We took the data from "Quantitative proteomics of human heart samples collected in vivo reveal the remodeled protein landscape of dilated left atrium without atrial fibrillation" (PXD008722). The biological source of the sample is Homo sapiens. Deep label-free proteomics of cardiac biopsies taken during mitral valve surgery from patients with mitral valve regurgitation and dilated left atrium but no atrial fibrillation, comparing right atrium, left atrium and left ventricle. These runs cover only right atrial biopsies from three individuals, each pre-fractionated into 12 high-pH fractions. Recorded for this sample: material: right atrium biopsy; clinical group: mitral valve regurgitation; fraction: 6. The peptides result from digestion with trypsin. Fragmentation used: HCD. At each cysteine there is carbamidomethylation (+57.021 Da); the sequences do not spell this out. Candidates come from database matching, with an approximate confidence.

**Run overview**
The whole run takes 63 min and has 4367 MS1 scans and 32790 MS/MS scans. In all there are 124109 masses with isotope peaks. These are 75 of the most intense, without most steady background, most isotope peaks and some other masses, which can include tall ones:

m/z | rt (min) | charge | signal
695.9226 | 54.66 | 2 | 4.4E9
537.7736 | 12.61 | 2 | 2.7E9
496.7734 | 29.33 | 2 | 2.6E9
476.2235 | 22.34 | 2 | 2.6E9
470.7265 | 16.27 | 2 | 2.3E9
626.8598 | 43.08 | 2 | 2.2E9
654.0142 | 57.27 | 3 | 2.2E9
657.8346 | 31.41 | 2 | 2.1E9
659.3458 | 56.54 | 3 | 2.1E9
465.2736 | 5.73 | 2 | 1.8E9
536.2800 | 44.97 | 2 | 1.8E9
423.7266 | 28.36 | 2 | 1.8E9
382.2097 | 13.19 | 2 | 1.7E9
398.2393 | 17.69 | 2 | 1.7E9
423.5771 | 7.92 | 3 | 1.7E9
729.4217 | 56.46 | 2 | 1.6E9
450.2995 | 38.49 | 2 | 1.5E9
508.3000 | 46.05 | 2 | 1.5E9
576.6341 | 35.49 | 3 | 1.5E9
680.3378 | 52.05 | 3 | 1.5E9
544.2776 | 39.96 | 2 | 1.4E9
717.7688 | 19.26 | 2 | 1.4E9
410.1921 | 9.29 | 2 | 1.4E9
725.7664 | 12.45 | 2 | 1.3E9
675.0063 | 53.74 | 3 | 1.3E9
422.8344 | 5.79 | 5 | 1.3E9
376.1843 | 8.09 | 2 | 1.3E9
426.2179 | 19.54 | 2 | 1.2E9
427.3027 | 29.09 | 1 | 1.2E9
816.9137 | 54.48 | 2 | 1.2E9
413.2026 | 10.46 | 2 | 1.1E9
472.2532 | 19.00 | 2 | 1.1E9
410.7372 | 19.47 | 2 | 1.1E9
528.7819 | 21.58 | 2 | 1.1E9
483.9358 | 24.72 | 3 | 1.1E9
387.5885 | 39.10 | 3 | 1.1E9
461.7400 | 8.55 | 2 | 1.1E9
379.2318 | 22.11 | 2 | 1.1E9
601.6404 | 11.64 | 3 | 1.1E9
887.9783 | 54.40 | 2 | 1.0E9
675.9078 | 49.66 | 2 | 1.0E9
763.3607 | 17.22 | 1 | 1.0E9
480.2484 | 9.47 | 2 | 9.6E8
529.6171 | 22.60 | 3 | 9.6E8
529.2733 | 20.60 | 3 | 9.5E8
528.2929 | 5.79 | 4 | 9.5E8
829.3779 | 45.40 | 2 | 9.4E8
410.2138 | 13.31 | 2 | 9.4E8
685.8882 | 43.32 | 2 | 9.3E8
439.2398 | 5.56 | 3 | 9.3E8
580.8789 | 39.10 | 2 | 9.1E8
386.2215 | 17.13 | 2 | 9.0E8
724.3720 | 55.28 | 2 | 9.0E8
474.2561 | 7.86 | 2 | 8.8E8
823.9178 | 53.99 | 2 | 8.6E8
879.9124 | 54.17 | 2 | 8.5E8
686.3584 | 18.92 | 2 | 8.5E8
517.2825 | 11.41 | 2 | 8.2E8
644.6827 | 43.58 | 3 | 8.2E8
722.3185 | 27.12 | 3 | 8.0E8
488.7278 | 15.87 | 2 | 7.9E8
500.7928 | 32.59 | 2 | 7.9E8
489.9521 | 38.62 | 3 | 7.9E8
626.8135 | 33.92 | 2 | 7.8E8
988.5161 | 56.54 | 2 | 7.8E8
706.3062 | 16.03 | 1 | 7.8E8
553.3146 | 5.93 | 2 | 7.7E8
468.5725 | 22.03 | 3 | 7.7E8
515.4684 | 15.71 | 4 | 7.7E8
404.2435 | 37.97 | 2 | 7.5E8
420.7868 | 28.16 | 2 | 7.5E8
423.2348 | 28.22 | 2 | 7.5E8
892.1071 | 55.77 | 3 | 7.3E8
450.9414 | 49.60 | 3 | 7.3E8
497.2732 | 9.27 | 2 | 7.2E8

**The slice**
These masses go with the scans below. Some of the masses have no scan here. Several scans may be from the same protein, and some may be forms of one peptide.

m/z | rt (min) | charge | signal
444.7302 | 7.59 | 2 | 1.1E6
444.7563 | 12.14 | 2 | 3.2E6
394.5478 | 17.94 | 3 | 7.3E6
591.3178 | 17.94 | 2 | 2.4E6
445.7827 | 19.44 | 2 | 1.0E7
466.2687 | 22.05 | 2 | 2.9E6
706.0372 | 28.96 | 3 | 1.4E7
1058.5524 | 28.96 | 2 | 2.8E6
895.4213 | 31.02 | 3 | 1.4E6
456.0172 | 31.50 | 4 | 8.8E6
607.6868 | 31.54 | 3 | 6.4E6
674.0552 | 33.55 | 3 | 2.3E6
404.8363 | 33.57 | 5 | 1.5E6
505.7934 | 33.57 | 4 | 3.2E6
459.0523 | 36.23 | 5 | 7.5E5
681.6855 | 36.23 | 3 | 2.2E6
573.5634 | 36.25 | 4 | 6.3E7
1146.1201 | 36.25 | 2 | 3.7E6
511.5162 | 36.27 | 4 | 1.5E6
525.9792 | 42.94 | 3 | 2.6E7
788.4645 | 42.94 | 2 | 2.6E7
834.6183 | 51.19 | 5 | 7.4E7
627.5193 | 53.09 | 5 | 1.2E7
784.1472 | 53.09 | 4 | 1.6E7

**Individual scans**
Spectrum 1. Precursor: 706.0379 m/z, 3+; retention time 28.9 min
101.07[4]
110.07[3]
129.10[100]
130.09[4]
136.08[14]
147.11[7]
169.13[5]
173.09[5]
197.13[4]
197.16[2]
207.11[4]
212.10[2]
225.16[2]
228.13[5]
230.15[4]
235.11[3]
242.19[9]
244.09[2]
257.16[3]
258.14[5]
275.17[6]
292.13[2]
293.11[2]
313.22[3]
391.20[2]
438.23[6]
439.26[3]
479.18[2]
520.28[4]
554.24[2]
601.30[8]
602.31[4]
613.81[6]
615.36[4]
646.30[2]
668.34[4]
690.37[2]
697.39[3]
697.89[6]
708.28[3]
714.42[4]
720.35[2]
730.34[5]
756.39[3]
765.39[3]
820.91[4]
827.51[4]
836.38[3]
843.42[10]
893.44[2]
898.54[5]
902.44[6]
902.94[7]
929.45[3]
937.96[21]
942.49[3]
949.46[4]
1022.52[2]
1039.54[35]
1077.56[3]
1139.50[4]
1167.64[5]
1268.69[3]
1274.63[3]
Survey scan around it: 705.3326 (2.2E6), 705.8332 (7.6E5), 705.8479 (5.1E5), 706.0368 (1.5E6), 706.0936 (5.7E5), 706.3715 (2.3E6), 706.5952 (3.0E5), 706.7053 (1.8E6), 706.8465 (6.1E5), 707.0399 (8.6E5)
Matches: {"LKAYEDQTKPVLEYYQK": "very strong"}
From: GTP:AMP phosphotransferase AK3, mitochondrial (AK3, Q9UIJ7)
Assigned peaks: 101.07 (Q immonium) | 129.10 (y1-H2O+) | 130.09 (y1-NH3+) | 136.08 (Y immonium) | 147.11 (y1+) | 169.13 (internal PV-CO) | 197.13 (internal PV) | 207.11 (internal AY-CO) | 225.16 (b2-NH3+) | 230.15 (internal TK) | 235.11 (internal AY) | 242.19 (b2+) | 244.09 (internal DQ) | 257.16 (y2-H2O+) | 258.14 (y2-NH3+) | 275.17 (y2+) | 292.13 (internal YQ) | 293.11 (internal YE) | 313.22 (b3+) | 438.23 (y3+) | 439.26 (internal PVLE) | 479.18 (internal AYED) | 520.28 (y8++) | 601.30 (y4+) | 602.31 (internal PVLEY) | 668.34 (y16+++) | 720.35 (b6+) | 730.34 (y5+) | 756.39 (y12++) | 765.39 (internal PVLEYY) | 820.91 (y13++) | 843.42 (y6+) | 893.44 (y14-H2O++) | 902.44 (y14++) | 902.94 (y14++ isotope) | 929.45 (y15-NH3++) | 937.96 (y15++) | 942.49 (y7+) | 949.46 (b8+) | 1022.52 (y8-NH3+) | 1039.54 (y8+) | 1077.56 (b9+) | 1167.64 (y9+) | 1268.69 (y10+)

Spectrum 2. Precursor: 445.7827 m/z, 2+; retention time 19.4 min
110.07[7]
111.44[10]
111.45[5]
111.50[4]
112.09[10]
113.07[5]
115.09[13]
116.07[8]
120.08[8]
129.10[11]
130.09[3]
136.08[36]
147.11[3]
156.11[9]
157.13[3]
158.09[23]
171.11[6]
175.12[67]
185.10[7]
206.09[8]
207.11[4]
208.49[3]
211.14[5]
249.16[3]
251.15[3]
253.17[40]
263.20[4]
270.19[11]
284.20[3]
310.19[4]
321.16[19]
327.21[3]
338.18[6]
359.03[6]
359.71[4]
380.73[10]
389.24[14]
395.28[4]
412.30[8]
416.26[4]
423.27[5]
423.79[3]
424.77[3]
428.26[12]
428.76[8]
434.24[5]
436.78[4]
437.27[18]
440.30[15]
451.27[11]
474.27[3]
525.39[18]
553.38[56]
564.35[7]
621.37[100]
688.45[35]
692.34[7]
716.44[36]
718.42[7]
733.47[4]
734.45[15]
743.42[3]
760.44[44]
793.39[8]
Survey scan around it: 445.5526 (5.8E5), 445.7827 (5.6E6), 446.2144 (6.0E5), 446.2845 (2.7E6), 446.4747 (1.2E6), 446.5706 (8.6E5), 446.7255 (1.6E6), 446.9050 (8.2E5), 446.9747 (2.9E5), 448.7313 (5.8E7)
Matches: {"IRGILYR": "very strong"}
From: ATP synthase F(1) complex subunit gamma, mitochondrial (ATP5F1C, P36542)
Assigned peaks: 112.09 (R-NH3 immonium) | 136.08 (Y immonium) | 158.09 (y1-NH3+) | 171.11 (internal GI) | 175.12 (y1+) | 253.17 (b2-NH3+) | 270.19 (b2+) | 284.20 (internal GIL) | 310.19 (b3-NH3+) | 321.16 (y2-NH3+) | 327.21 (b3+) | 338.18 (y2+) | 380.73 (y6-NH3++) | 389.24 (y6++) | 412.30 (a4+) | 423.27 (b4-NH3+) | 434.24 (y3-NH3+) | 436.78 (p-H2O++) | 437.27 (p-NH3++) | 440.30 (b4+) | 451.27 (y3+) | 525.39 (a5+) | 553.38 (b5+) | 564.35 (y4+) | 621.37 (y5+) | 688.45 (a6+) | 716.44 (b6+) | 760.44 (y6-NH3+)

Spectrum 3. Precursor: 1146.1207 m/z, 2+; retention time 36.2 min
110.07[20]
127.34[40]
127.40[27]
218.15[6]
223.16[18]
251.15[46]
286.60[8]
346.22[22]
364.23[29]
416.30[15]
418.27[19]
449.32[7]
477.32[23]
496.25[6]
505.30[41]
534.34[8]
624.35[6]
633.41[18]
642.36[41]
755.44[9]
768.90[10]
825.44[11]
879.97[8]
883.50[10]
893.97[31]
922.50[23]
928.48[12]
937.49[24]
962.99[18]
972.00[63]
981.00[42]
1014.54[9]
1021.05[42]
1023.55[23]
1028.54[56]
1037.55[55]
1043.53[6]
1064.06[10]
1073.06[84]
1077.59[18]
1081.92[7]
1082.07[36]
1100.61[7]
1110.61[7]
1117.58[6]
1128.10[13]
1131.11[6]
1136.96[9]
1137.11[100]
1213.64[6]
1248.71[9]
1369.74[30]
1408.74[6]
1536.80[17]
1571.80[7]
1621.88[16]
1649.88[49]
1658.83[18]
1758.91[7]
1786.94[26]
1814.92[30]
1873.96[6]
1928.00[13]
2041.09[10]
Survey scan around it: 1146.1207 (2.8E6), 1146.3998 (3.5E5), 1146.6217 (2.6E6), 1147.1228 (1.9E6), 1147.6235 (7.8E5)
Matches: {"HLLIGVSSDRGLCGAIHSSIAK": "very strong"}
From: ATP synthase F(1) complex subunit gamma, mitochondrial (ATP5F1C, P36542)
Assigned peaks: 110.07 (H immonium) | 218.15 (y2+) | 223.16 (a2+) | 251.15 (b2+) | 346.22 (b3-H2O+) | 364.23 (b3+) | 418.27 (y4+) | 449.32 (a4+) | 477.32 (b4+) | 505.30 (y5+) | 534.34 (b5+) | 624.35 (y6-H2O+) | 633.41 (b6+) | 642.36 (y6+) | 755.44 (y7+) | 768.90 (b15++) | 825.44 (b16++) | 883.50 (y9+) | 893.97 (b17++) | 922.50 (b9+) | 928.48 (b18-H2O++) | 937.49 (b18++) | 972.00 (b19-H2O++) | 981.00 (b19++) | 1021.05 (y20++) | 1028.54 (b20-H2O++) | 1037.55 (b20++) | 1043.53 (y10+) | 1064.06 (b21-H2O++) | 1073.06 (b21++) | 1077.59 (y21++) | 1137.11 (p-H2O++) | 1213.64 (y12+) | 1248.71 (b12+) | 1369.74 (y13+) | 1408.74 (b13+) | 1536.80 (b15+) | 1571.80 (y15+) | 1621.88 (a16+) | 1649.88 (b16+) | 1658.83 (y16+) | 1786.94 (b17+) | 1814.92 (y18+) | 1873.96 (b18+) | 1928.00 (y19+) | 2041.09 (y20+)

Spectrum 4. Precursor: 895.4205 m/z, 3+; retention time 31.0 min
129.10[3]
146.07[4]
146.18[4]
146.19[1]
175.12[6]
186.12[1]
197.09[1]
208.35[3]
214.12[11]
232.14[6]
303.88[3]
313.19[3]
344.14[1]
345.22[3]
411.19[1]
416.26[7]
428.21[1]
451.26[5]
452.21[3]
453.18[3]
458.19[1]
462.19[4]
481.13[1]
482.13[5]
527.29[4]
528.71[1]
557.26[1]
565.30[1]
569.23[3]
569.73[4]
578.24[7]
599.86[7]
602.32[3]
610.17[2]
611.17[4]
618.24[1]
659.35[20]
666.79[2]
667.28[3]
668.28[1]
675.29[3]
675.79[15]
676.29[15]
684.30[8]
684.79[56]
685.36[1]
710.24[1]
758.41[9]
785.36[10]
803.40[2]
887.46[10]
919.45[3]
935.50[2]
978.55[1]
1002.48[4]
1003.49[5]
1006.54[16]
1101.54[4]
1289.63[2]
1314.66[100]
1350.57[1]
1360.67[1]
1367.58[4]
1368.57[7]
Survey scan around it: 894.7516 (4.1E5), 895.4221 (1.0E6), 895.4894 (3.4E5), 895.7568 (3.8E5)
Matches: no peptide assigned

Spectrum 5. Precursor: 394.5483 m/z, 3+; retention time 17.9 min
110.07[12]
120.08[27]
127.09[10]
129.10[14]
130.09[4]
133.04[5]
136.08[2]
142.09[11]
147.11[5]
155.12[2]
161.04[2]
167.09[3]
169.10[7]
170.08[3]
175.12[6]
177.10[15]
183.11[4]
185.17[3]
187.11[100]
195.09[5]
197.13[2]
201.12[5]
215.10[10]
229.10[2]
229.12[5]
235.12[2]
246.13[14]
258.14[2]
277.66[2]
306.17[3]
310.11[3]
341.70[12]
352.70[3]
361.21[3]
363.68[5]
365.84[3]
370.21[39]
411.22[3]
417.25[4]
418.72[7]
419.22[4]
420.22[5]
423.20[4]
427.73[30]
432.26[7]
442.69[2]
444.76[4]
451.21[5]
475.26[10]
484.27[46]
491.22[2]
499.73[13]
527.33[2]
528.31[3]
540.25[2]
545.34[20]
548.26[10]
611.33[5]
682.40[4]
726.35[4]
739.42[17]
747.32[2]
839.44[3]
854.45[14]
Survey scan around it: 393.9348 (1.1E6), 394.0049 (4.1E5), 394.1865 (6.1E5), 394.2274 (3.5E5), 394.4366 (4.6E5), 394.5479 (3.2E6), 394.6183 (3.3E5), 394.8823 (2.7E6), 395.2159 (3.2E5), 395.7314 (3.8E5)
Matches: {"DVLDGHLREK": "very strong"}
From: Desmoplakin (DSP, P15924)
Assigned peaks: 110.07 (H immonium) | 129.10 (y1-H2O+) | 130.09 (y1-NH3+) | 147.11 (y1+) | 167.09 (internal GH-CO) | 187.11 (a2+) | 195.09 (internal GH) | 201.12 (internal LD-CO) | 215.10 (b2+) | 229.12 (internal LD) | 258.14 (y2-H2O+) | 310.11 (internal DGH) | 341.70 (y5++) | 361.21 (y6-H2O++) | 370.21 (y6++) | 418.72 (y7-H2O++) | 419.22 (y7-NH3++) | 423.20 (internal LDGH) | 427.73 (y7++) | 432.26 (y3+) | 475.26 (y8-H2O++) | 484.27 (y8++) | 527.33 (y4-H2O+) | 528.31 (y4-NH3+) | 545.34 (y4+) | 682.40 (y5+) | 739.42 (y6+) | 854.45 (y7+)

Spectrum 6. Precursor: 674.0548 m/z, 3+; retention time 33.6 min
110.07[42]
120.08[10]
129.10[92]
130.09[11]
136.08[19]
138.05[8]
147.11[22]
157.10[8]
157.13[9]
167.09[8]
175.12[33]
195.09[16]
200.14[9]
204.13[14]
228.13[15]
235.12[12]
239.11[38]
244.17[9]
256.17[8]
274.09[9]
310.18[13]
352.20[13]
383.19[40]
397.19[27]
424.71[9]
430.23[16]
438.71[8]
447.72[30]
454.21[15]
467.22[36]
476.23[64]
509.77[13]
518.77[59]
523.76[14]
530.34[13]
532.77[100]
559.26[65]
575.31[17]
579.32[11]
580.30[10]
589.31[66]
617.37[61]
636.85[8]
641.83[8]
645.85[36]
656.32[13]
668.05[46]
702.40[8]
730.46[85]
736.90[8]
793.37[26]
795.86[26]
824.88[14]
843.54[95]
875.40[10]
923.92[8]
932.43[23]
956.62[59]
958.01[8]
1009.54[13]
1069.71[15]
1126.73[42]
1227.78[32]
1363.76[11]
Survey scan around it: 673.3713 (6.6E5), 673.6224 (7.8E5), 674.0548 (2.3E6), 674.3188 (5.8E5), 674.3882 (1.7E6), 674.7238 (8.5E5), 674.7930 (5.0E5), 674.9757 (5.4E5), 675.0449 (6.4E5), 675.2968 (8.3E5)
Matches: {"CRIEPHTGLLLLSVQKR": "very strong"}
From: Desmoplakin (DSP, P15924)
Assigned peaks: 110.07 (H immonium) | 175.12 (y1+) | 200.14 (internal VQ-CO) | 228.13 (internal VQ) | 235.12 (internal PH) | 239.11 (internal HT) | 397.19 (b6++) | 438.71 (b7-H2O++) | 447.72 (b7++) | 467.22 (b8-H2O++) | 476.23 (b8++) | 523.76 (b9-H2O++) | 530.34 (y4+) | 532.77 (b9++) | 559.26 (b4+) | 580.30 (b10-H2O++) | 589.31 (b10++) | 617.37 (y5+) | 636.85 (b11-H2O++) | 645.85 (b11++) | 656.32 (b5+) | 668.05 (p-H2O+++) | 702.40 (b12++) | 730.46 (y6+) | 736.90 (b13-H2O++) | 793.37 (b6+) | 843.54 (y7+) | 956.62 (y8+) | 1069.71 (y9+) | 1126.73 (y10+) | 1227.78 (y11+)

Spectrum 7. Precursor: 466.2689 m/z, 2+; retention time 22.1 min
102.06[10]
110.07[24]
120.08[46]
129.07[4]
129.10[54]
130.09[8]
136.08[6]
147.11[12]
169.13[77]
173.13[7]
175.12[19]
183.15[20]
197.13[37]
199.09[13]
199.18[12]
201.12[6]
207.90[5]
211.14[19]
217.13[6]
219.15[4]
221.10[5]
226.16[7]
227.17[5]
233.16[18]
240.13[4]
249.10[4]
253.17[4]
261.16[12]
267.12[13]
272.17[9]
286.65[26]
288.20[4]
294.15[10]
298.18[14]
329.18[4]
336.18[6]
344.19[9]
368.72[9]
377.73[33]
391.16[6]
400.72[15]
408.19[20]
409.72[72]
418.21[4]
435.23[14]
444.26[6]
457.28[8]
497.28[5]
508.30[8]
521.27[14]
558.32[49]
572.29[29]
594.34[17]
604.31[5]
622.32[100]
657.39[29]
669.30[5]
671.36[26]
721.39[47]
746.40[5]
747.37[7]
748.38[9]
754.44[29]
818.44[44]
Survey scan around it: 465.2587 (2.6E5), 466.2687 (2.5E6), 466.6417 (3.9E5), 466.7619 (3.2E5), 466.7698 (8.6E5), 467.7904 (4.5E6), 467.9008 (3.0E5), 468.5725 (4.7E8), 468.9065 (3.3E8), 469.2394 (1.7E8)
Matches: {"IPVTLNM(ox)K": "very strong"}
From: Acyl-protein thioesterase 2 (LYPLA2, O95372)
Assigned peaks: 129.10 (y1-H2O+) | 130.09 (y1-NH3+) | 147.11 (y1+) | 183.15 (a2+) | 211.14 (b2+) | 294.15 (y2+) | 298.18 (internal PVT) | 329.18 (internal TLN) | 344.19 (y3-CH4SO+) | 377.73 (y7-CH4SO++) | 391.16 (y3-NH3+) | 400.72 (y7-H2O++) | 408.19 (y3+) | 409.72 (y7++) | 457.28 (y4-CH4SO+) | 521.27 (y4+) | 558.32 (y5-CH4SO+) | 604.31 (y5-H2O+) | 622.32 (y5+) | 657.39 (y6-CH4SO+) | 721.39 (y6+) | 754.44 (y7-CH4SO+) | 818.44 (y7+)

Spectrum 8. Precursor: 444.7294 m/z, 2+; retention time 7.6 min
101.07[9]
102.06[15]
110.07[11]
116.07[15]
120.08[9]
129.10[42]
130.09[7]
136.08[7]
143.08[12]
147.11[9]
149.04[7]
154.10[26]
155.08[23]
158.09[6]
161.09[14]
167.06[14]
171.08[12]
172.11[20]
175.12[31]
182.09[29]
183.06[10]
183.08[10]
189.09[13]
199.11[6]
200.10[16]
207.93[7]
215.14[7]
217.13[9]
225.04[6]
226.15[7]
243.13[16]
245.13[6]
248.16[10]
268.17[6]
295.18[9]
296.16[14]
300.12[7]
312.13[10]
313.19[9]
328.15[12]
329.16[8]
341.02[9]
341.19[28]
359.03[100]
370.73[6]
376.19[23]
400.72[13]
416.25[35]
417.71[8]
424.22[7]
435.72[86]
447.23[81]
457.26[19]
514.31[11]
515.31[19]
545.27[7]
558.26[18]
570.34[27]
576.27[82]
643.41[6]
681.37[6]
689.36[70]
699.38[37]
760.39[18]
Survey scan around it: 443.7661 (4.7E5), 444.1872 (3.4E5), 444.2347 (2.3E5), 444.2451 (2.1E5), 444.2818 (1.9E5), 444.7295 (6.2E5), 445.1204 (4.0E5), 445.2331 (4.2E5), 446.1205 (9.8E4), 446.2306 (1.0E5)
Matches: {"QALEASNR": "very strong"}
From: Desmoplakin (DSP, P15924)
Assigned peaks: 101.07 (a1+) | 102.06 (E immonium) | 158.09 (y1-NH3+) | 172.11 (a2+) | 175.12 (y1+) | 182.09 (b2-H2O+) | 183.08 (b2-NH3+) | 200.10 (b2+) | 215.14 (internal LE-CO) | 243.13 (internal LE) | 295.18 (b3-H2O+) | 296.16 (b3-NH3+) | 313.19 (b3+) | 376.19 (y3+) | 424.22 (b4-H2O+) | 435.72 (p-H2O++) | 447.23 (y4+) | 558.26 (y5-H2O+) | 576.27 (y5+) | 689.36 (y6+) | 760.39 (y7+)

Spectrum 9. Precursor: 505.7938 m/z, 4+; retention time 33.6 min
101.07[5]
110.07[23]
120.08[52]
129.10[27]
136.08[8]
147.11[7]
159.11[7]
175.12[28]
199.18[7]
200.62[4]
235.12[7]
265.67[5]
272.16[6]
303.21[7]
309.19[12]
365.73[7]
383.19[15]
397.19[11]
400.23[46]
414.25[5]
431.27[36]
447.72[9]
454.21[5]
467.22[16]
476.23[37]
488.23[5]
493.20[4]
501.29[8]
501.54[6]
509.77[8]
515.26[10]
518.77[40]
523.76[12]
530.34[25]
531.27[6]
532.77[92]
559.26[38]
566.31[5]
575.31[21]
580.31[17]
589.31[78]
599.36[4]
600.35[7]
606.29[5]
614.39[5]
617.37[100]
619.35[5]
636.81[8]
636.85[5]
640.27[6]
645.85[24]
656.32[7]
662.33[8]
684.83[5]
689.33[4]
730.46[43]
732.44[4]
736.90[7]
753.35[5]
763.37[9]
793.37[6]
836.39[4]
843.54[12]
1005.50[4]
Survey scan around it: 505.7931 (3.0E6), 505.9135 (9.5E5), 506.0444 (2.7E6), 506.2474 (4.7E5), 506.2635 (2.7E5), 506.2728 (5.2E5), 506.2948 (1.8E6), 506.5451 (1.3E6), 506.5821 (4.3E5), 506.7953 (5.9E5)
Same neutral mass as scan 6, in a different charge state and at about the same time. Shared peaks include that scan's b9++, b10++, b11++, y1+, y4+, y5+, y6+ and y7+.
Matches: {"CRIEPHTGLLLLSVQKR": "very strong"}
From: Desmoplakin (DSP, P15924)
Assigned peaks: 101.07 (Q immonium) | 110.07 (H immonium) | 175.12 (y1+) | 235.12 (internal PH) | 265.67 (y4++) | 272.16 (internal TGL) | 303.21 (y2+) | 309.19 (y5++) | 365.73 (y6++) | 397.19 (b6++) | 414.25 (y3-NH3+) | 431.27 (y3+) | 447.72 (b7++) | 467.22 (b8-H2O++) | 476.23 (b8++) | 501.29 (p-H2O++++) | 501.54 (p-NH3++++) | 523.76 (b9-H2O++) | 530.34 (y4+) | 531.27 (a4+) | 532.77 (b9++) | 559.26 (b4+) | 580.31 (b10-H2O++) | 589.31 (b10++) | 599.36 (y5-H2O+) | 600.35 (y5-NH3+) | 614.39 (y11++) | 617.37 (y5+) | 619.35 (internal PHTGLL) | 636.85 (b11-H2O++) | 645.85 (b11++) | 656.32 (b5+) | 730.46 (y6+) | 736.90 (b13-H2O++) | 793.37 (b6+) | 843.54 (y7+)

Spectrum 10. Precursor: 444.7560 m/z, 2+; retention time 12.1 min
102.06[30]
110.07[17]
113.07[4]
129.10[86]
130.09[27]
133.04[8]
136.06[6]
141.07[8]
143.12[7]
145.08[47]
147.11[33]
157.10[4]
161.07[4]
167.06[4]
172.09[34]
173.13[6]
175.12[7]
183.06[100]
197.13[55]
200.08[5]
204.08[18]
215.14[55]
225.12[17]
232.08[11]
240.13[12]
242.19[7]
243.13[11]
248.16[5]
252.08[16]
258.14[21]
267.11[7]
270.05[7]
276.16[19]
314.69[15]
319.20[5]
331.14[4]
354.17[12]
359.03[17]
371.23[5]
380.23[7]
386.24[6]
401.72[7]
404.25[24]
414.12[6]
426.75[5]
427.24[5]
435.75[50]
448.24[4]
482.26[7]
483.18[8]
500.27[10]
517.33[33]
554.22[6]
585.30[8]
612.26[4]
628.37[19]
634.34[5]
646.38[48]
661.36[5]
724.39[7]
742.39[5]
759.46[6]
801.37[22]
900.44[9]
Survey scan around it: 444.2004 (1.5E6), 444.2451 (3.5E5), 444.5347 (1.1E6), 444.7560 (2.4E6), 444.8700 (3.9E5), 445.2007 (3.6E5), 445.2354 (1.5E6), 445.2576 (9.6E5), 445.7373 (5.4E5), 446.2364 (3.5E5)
Matches: {"ELELKEK": "very strong"}
From: Plectin (PLEC, Q15149) (or a close relative)
Assigned peaks: 102.06 (a1+) | 129.10 (y1-H2O+) | 130.09 (y1-NH3+) | 147.11 (y1+) | 215.14 (a2+) | 225.12 (b2-H2O+) | 242.19 (internal LK) | 243.13 (b2+) | 258.14 (y2-H2O+) | 276.16 (y2+) | 314.69 (y5-H2O++) | 354.17 (b3-H2O+) | 371.23 (y6-H2O++) | 380.23 (y6++) | 386.24 (y3-H2O+) | 404.25 (y3+) | 435.75 (p-H2O++) | 500.27 (internal ELKE) | 517.33 (y4+) | 628.37 (y5-H2O+) | 646.38 (y5+) | 724.39 (b6-H2O+) | 742.39 (b6+) | 759.46 (y6+)

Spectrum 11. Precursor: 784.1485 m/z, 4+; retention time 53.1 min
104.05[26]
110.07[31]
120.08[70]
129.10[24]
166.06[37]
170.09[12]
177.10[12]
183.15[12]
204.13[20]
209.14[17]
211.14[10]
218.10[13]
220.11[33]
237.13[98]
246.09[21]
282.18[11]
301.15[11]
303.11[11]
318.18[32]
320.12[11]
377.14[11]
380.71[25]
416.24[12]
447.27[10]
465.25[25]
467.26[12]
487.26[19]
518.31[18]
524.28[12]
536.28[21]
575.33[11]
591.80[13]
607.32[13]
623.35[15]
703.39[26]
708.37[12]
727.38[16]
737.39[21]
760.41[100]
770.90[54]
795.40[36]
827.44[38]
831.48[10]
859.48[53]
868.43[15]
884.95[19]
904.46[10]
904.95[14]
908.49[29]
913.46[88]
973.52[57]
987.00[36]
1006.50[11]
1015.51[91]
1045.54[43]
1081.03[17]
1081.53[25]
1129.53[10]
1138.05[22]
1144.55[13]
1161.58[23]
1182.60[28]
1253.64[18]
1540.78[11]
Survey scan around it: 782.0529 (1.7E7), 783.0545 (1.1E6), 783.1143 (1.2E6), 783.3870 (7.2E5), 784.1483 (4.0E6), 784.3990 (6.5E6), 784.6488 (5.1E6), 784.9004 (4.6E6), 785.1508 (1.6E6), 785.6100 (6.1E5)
Matches: {"VHPLAGQGVNMGFGDISSLAHHLSTAAFNGK": "very strong"}
From: Ubiquinone biosynthesis monooxygenase COQ6, mitochondrial (COQ6, Q9Y2Z9)
Assigned peaks: 104.05 (M immonium) | 110.07 (H immonium) | 120.08 (F immonium) | 129.10 (y1-H2O+) | 183.15 (internal PL-CO) | 204.13 (y2+) | 209.14 (a2+) | 211.14 (internal PL) | 218.10 (internal NM-CO) | 237.13 (b2+) | 246.09 (internal NM) | 282.18 (internal PLA) | 301.15 (y3-NH3+) | 303.11 (internal NMG) | 318.18 (y3+) | 320.12 (internal FGD) | 377.14 (internal GFGD) | 380.71 (b8++) | 447.27 (b4+) | 465.25 (y4+) | 467.26 (internal PLAGQ) | 487.26 (b10++) | 518.31 (b5+) | 524.28 (internal PLAGQG) | 536.28 (y5+) | 575.33 (b6+) | 591.80 (y11++) | 607.32 (y6+) | 703.39 (b7+) | 708.37 (y7+) | 727.38 (y14++) | 760.41 (b8+) | 770.90 (y15++) | 795.40 (y8+) | 827.44 (y16++) | 831.48 (a9+) | 859.48 (b9+) | 884.95 (y17++) | 904.46 (y18-H2O++) | 904.95 (y18-NH3++) | 908.49 (y9+) | 913.46 (y18++) | 973.52 (b10+) | 987.00 (y19++) | 1006.50 (y20-H2O++) | 1015.51 (y20++) | 1045.54 (y10+) | 1081.03 (y21++) | 1081.53 (y21++ isotope) | 1129.53 (y22-NH3++) | 1138.05 (y22++) | 1144.55 (b12-NH3+) | 1161.58 (b12+) | 1182.60 (y11+) | 1253.64 (y12+) | 1540.78 (y15+)

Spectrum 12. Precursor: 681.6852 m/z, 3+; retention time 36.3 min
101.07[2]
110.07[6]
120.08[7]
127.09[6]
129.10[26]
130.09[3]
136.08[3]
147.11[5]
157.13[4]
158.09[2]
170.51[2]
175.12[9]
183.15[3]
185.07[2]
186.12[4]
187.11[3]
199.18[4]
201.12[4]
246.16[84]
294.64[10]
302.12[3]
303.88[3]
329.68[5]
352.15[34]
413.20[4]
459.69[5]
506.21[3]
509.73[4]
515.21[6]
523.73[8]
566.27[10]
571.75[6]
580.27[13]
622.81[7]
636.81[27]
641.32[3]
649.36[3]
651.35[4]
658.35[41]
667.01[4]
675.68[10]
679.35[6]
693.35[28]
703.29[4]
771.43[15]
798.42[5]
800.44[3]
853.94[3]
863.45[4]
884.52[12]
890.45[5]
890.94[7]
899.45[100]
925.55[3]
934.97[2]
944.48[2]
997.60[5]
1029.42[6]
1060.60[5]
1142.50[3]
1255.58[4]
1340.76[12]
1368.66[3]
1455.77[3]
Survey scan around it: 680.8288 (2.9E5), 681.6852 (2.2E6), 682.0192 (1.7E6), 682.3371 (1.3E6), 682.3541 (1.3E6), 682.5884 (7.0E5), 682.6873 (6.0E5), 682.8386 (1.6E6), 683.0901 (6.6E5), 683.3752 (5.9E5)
Matches: {"CRRDDGTGQLLLPLSDAR": "very strong"}
From: Plectin (PLEC, Q15149)
Assigned peaks: 101.07 (Q immonium) | 158.09 (y1-NH3+) | 175.12 (y1+) | 201.12 (internal LS) | 246.16 (y2+) | 294.64 (b4++) | 329.68 (y6++) | 352.15 (b5++) | 413.20 (internal PLSD) | 459.69 (b8++) | 515.21 (b9-NH3++) | 523.73 (b9++) | 571.75 (b10-NH3++) | 580.27 (b10++) | 636.81 (b11++) | 641.32 (y6-NH3+) | 658.35 (y6+) | 675.68 (p-H2O+++) | 693.35 (b12++) | 703.29 (b5+) | 771.43 (y7+) | 798.42 (b14++) | 884.52 (y8+) | 890.45 (b16-H2O++) | 890.94 (b16-NH3++) | 899.45 (b16++) | 934.97 (b17++) | 997.60 (y9+) | 1029.42 (b9-NH3+) | 1142.50 (b10-NH3+) | 1255.58 (b11-NH3+) | 1340.76 (y13+) | 1368.66 (b12-NH3+) | 1455.77 (y14+)

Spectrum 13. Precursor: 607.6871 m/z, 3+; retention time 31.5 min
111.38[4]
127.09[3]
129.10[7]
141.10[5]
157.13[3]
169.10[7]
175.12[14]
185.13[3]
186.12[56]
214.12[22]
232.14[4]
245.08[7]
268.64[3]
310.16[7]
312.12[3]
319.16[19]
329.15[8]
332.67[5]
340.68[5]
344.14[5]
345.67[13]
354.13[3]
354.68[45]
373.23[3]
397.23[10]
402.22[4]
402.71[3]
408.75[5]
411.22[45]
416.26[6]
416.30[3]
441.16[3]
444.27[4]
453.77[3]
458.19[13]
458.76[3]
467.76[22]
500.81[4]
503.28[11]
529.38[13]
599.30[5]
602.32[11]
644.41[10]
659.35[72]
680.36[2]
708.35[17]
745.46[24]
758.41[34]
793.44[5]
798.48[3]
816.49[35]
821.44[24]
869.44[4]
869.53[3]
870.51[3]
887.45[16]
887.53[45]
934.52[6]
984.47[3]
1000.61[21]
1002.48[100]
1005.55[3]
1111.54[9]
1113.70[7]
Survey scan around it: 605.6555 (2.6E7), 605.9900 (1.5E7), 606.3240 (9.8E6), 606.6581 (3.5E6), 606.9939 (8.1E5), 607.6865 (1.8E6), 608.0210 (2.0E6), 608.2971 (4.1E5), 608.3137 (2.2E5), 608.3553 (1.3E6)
Matches: {"QRHNTALLAATDLLKR": "very strong"}
From: Ubiquinone biosynthesis monooxygenase COQ6, mitochondrial (COQ6, Q9Y2Z9)
Assigned peaks: 157.13 (internal AL-CO) | 175.12 (y1+) | 185.13 (internal AL) | 268.64 (b4++) | 310.16 (b5-H2O++) | 319.16 (b5++) | 345.67 (b6-H2O++) | 354.68 (b6++) | 373.23 (y6++) | 402.22 (b7-H2O++) | 402.71 (b7-NH3++) | 408.75 (y7++) | 411.22 (b7++) | 416.30 (y3+) | 444.27 (y8++) | 458.76 (b8-H2O++) | 467.76 (b8++) | 500.81 (y9++) | 503.28 (b9++) | 529.38 (y4+) | 644.41 (y5+) | 680.36 (a6+) | 708.35 (b6+) | 745.46 (y6+) | 793.44 (a7+) | 798.48 (y7-H2O+) | 816.49 (y7+) | 821.44 (b7+) | 870.51 (y8-NH3+) | 887.53 (y8+) | 934.52 (b8+) | 1000.61 (y9+) | 1005.55 (b9+) | 1113.70 (y10+)

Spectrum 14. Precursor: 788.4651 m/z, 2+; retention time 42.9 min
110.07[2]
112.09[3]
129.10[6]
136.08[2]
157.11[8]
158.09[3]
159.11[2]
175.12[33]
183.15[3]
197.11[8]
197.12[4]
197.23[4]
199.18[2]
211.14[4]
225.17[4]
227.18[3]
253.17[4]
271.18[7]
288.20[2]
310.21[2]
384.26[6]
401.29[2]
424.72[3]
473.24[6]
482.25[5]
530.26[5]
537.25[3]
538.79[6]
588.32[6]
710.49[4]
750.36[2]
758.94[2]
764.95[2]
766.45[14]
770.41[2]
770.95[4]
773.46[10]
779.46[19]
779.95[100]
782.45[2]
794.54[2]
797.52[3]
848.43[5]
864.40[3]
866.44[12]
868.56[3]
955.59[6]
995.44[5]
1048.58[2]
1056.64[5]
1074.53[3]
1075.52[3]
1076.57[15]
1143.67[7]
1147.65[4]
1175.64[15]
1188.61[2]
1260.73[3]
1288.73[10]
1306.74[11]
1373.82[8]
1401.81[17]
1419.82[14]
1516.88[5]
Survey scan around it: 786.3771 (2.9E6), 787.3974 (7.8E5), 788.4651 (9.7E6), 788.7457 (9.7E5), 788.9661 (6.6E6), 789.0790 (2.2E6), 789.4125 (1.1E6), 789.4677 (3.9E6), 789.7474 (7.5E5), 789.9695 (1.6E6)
Matches: {"RLYSTSASPLVLLR": "very strong"}
From: Ubiquinone biosynthesis monooxygenase COQ6, mitochondrial (COQ6, Q9Y2Z9)
Assigned peaks: 112.09 (R-NH3 immonium) | 136.08 (Y immonium) | 157.11 (y1-H2O+) | 158.09 (y1-NH3+) | 175.12 (y1+) | 183.15 (internal PL-CO) | 199.18 (internal LL-CO) | 211.14 (internal PL) | 227.18 (internal LL) | 253.17 (b2-NH3+) | 271.18 (y2-NH3+) | 288.20 (y2+) | 310.21 (internal PLV) | 384.26 (y3-NH3+) | 401.29 (y3+) | 424.72 (b8-H2O++) | 473.24 (b9-H2O++) | 482.25 (b9++) | 538.79 (b10++) | 588.32 (b11++) | 710.49 (y6+) | 779.46 (p-H2O++) | 779.95 (p-NH3++) | 797.52 (y7+) | 848.43 (b8-H2O+) | 866.44 (b8+) | 868.56 (y8+) | 955.59 (y9+) | 1048.58 (a10+) | 1056.64 (y10+) | 1076.57 (b10+) | 1143.67 (y11+) | 1147.65 (a11+) | 1175.64 (b11+) | 1260.73 (a12+) | 1288.73 (b12+) | 1306.74 (y12+) | 1373.82 (a13+) | 1401.81 (b13+) | 1419.82 (y13+)

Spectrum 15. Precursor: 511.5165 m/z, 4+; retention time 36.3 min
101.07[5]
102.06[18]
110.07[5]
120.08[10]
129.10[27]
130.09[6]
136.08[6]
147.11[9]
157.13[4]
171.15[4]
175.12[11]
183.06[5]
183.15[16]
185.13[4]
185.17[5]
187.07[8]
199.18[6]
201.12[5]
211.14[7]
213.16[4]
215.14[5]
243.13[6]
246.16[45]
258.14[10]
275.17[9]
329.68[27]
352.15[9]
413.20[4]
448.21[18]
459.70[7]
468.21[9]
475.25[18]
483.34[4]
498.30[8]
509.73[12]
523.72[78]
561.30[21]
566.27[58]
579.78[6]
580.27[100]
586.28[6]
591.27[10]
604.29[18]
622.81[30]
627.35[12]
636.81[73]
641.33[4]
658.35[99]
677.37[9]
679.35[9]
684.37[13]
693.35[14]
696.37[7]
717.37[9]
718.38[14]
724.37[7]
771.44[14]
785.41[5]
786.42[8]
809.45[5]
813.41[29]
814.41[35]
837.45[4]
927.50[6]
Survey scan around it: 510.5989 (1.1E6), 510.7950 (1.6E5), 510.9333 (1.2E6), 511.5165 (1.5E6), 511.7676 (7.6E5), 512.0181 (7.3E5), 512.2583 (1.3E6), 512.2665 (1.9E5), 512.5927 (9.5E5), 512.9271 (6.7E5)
The same neutral mass as scan 12, in a different charge state and at about the same time. The peaks in common include that scan's b10++, b11++, b12++, y1+, y2+, y6+, y6++ and y7+.
Matches: {"CRRDDGTGQLLLPLSDAR": "very strong"}
From: Plectin (PLEC, Q15149)
Assigned peaks: 101.07 (Q immonium) | 175.12 (y1+) | 183.15 (internal LP-CO) | 187.07 (internal DA) | 201.12 (internal LS) | 211.14 (internal LP) | 246.16 (y2+) | 329.68 (y6++) | 352.15 (b5++) | 413.20 (internal PLSD) | 448.21 (y4+) | 459.70 (b8++) | 523.72 (b9++) | 561.30 (y5+) | 580.27 (b10++) | 636.81 (b11++) | 641.33 (y6-NH3+) | 658.35 (y6+) | 693.35 (b12++) | 771.44 (y7+)
Likely interfering peptide: VRELEGELEAEQK [z=3] - 147.11 (y1+) | 275.17 (y2+) | 475.25 (y4+) | 498.30 (b4+) | 604.29 (y5+) | 627.35 (b5+) | 684.37 (b6+) | 717.37 (y6+) | 813.41 (b7+)

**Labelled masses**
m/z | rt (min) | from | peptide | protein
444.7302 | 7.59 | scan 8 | QALEASNR | DSP
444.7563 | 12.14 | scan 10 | ELELKEK | PLEC (or a close relative)
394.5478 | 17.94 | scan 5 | DVLDGHLREK | DSP
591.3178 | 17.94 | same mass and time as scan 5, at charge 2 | DVLDGHLREK | DSP
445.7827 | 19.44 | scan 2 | IRGILYR | ATP5F1C
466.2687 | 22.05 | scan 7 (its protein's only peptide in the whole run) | IPVTLNM(ox)K | LYPLA2 (rests on one peptide)
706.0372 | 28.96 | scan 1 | LKAYEDQTKPVLEYYQK | AK3
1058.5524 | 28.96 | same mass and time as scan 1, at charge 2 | LKAYEDQTKPVLEYYQK | AK3
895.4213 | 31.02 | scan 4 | unassigned | -
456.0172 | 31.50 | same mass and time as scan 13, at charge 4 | QRHNTALLAATDLLKR | COQ6
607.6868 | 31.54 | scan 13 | QRHNTALLAATDLLKR | COQ6
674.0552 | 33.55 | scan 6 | CRIEPHTGLLLLSVQKR | DSP
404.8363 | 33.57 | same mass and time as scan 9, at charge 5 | CRIEPHTGLLLLSVQKR | DSP
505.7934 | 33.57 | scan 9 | CRIEPHTGLLLLSVQKR | DSP
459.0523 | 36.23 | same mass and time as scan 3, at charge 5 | HLLIGVSSDRGLCGAIHSSIAK | ATP5F1C
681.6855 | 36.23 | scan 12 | CRRDDGTGQLLLPLSDAR | PLEC
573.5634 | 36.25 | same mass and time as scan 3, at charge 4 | HLLIGVSSDRGLCGAIHSSIAK | ATP5F1C
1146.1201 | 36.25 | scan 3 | HLLIGVSSDRGLCGAIHSSIAK | ATP5F1C
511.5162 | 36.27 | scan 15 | CRRDDGTGQLLLPLSDAR | PLEC
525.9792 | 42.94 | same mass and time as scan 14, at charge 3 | RLYSTSASPLVLLR | COQ6
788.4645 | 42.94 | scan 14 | RLYSTSASPLVLLR | COQ6
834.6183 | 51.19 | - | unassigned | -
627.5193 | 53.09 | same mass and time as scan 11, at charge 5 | VHPLAGQGVNMGFGDISSLAHHLSTAAFNGK | COQ6
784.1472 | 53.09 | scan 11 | VHPLAGQGVNMGFGDISSLAHHLSTAAFNGK | COQ6

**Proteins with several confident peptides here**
- Scans 2 and 3: 2 peptides of ATP synthase F(1) complex subunit gamma, mitochondrial (ATP5F1C, P36542). These scans cover residues 91-112 and 137-143 of its 298 residues.
- Scans 5, 6, 8 and 9: 3 peptides of Desmoplakin (DSP, P15924). These scans cover residues 1638-1647, 1790-1797 and 2190-2206 of its 2871 residues.
- Scans 10, 12 and 15: 2 peptides of Plectin (PLEC, Q15149). These scans cover residues 801-807 and 4001-4018 of its 4684 residues. 1 of the peptides could also come from a close relative.
- Scans 11, 13 and 14: 3 peptides of Ubiquinone biosynthesis monooxygenase COQ6, mitochondrial (COQ6, Q9Y2Z9). These scans cover residues 371-401 and 417-445 of its 468 residues.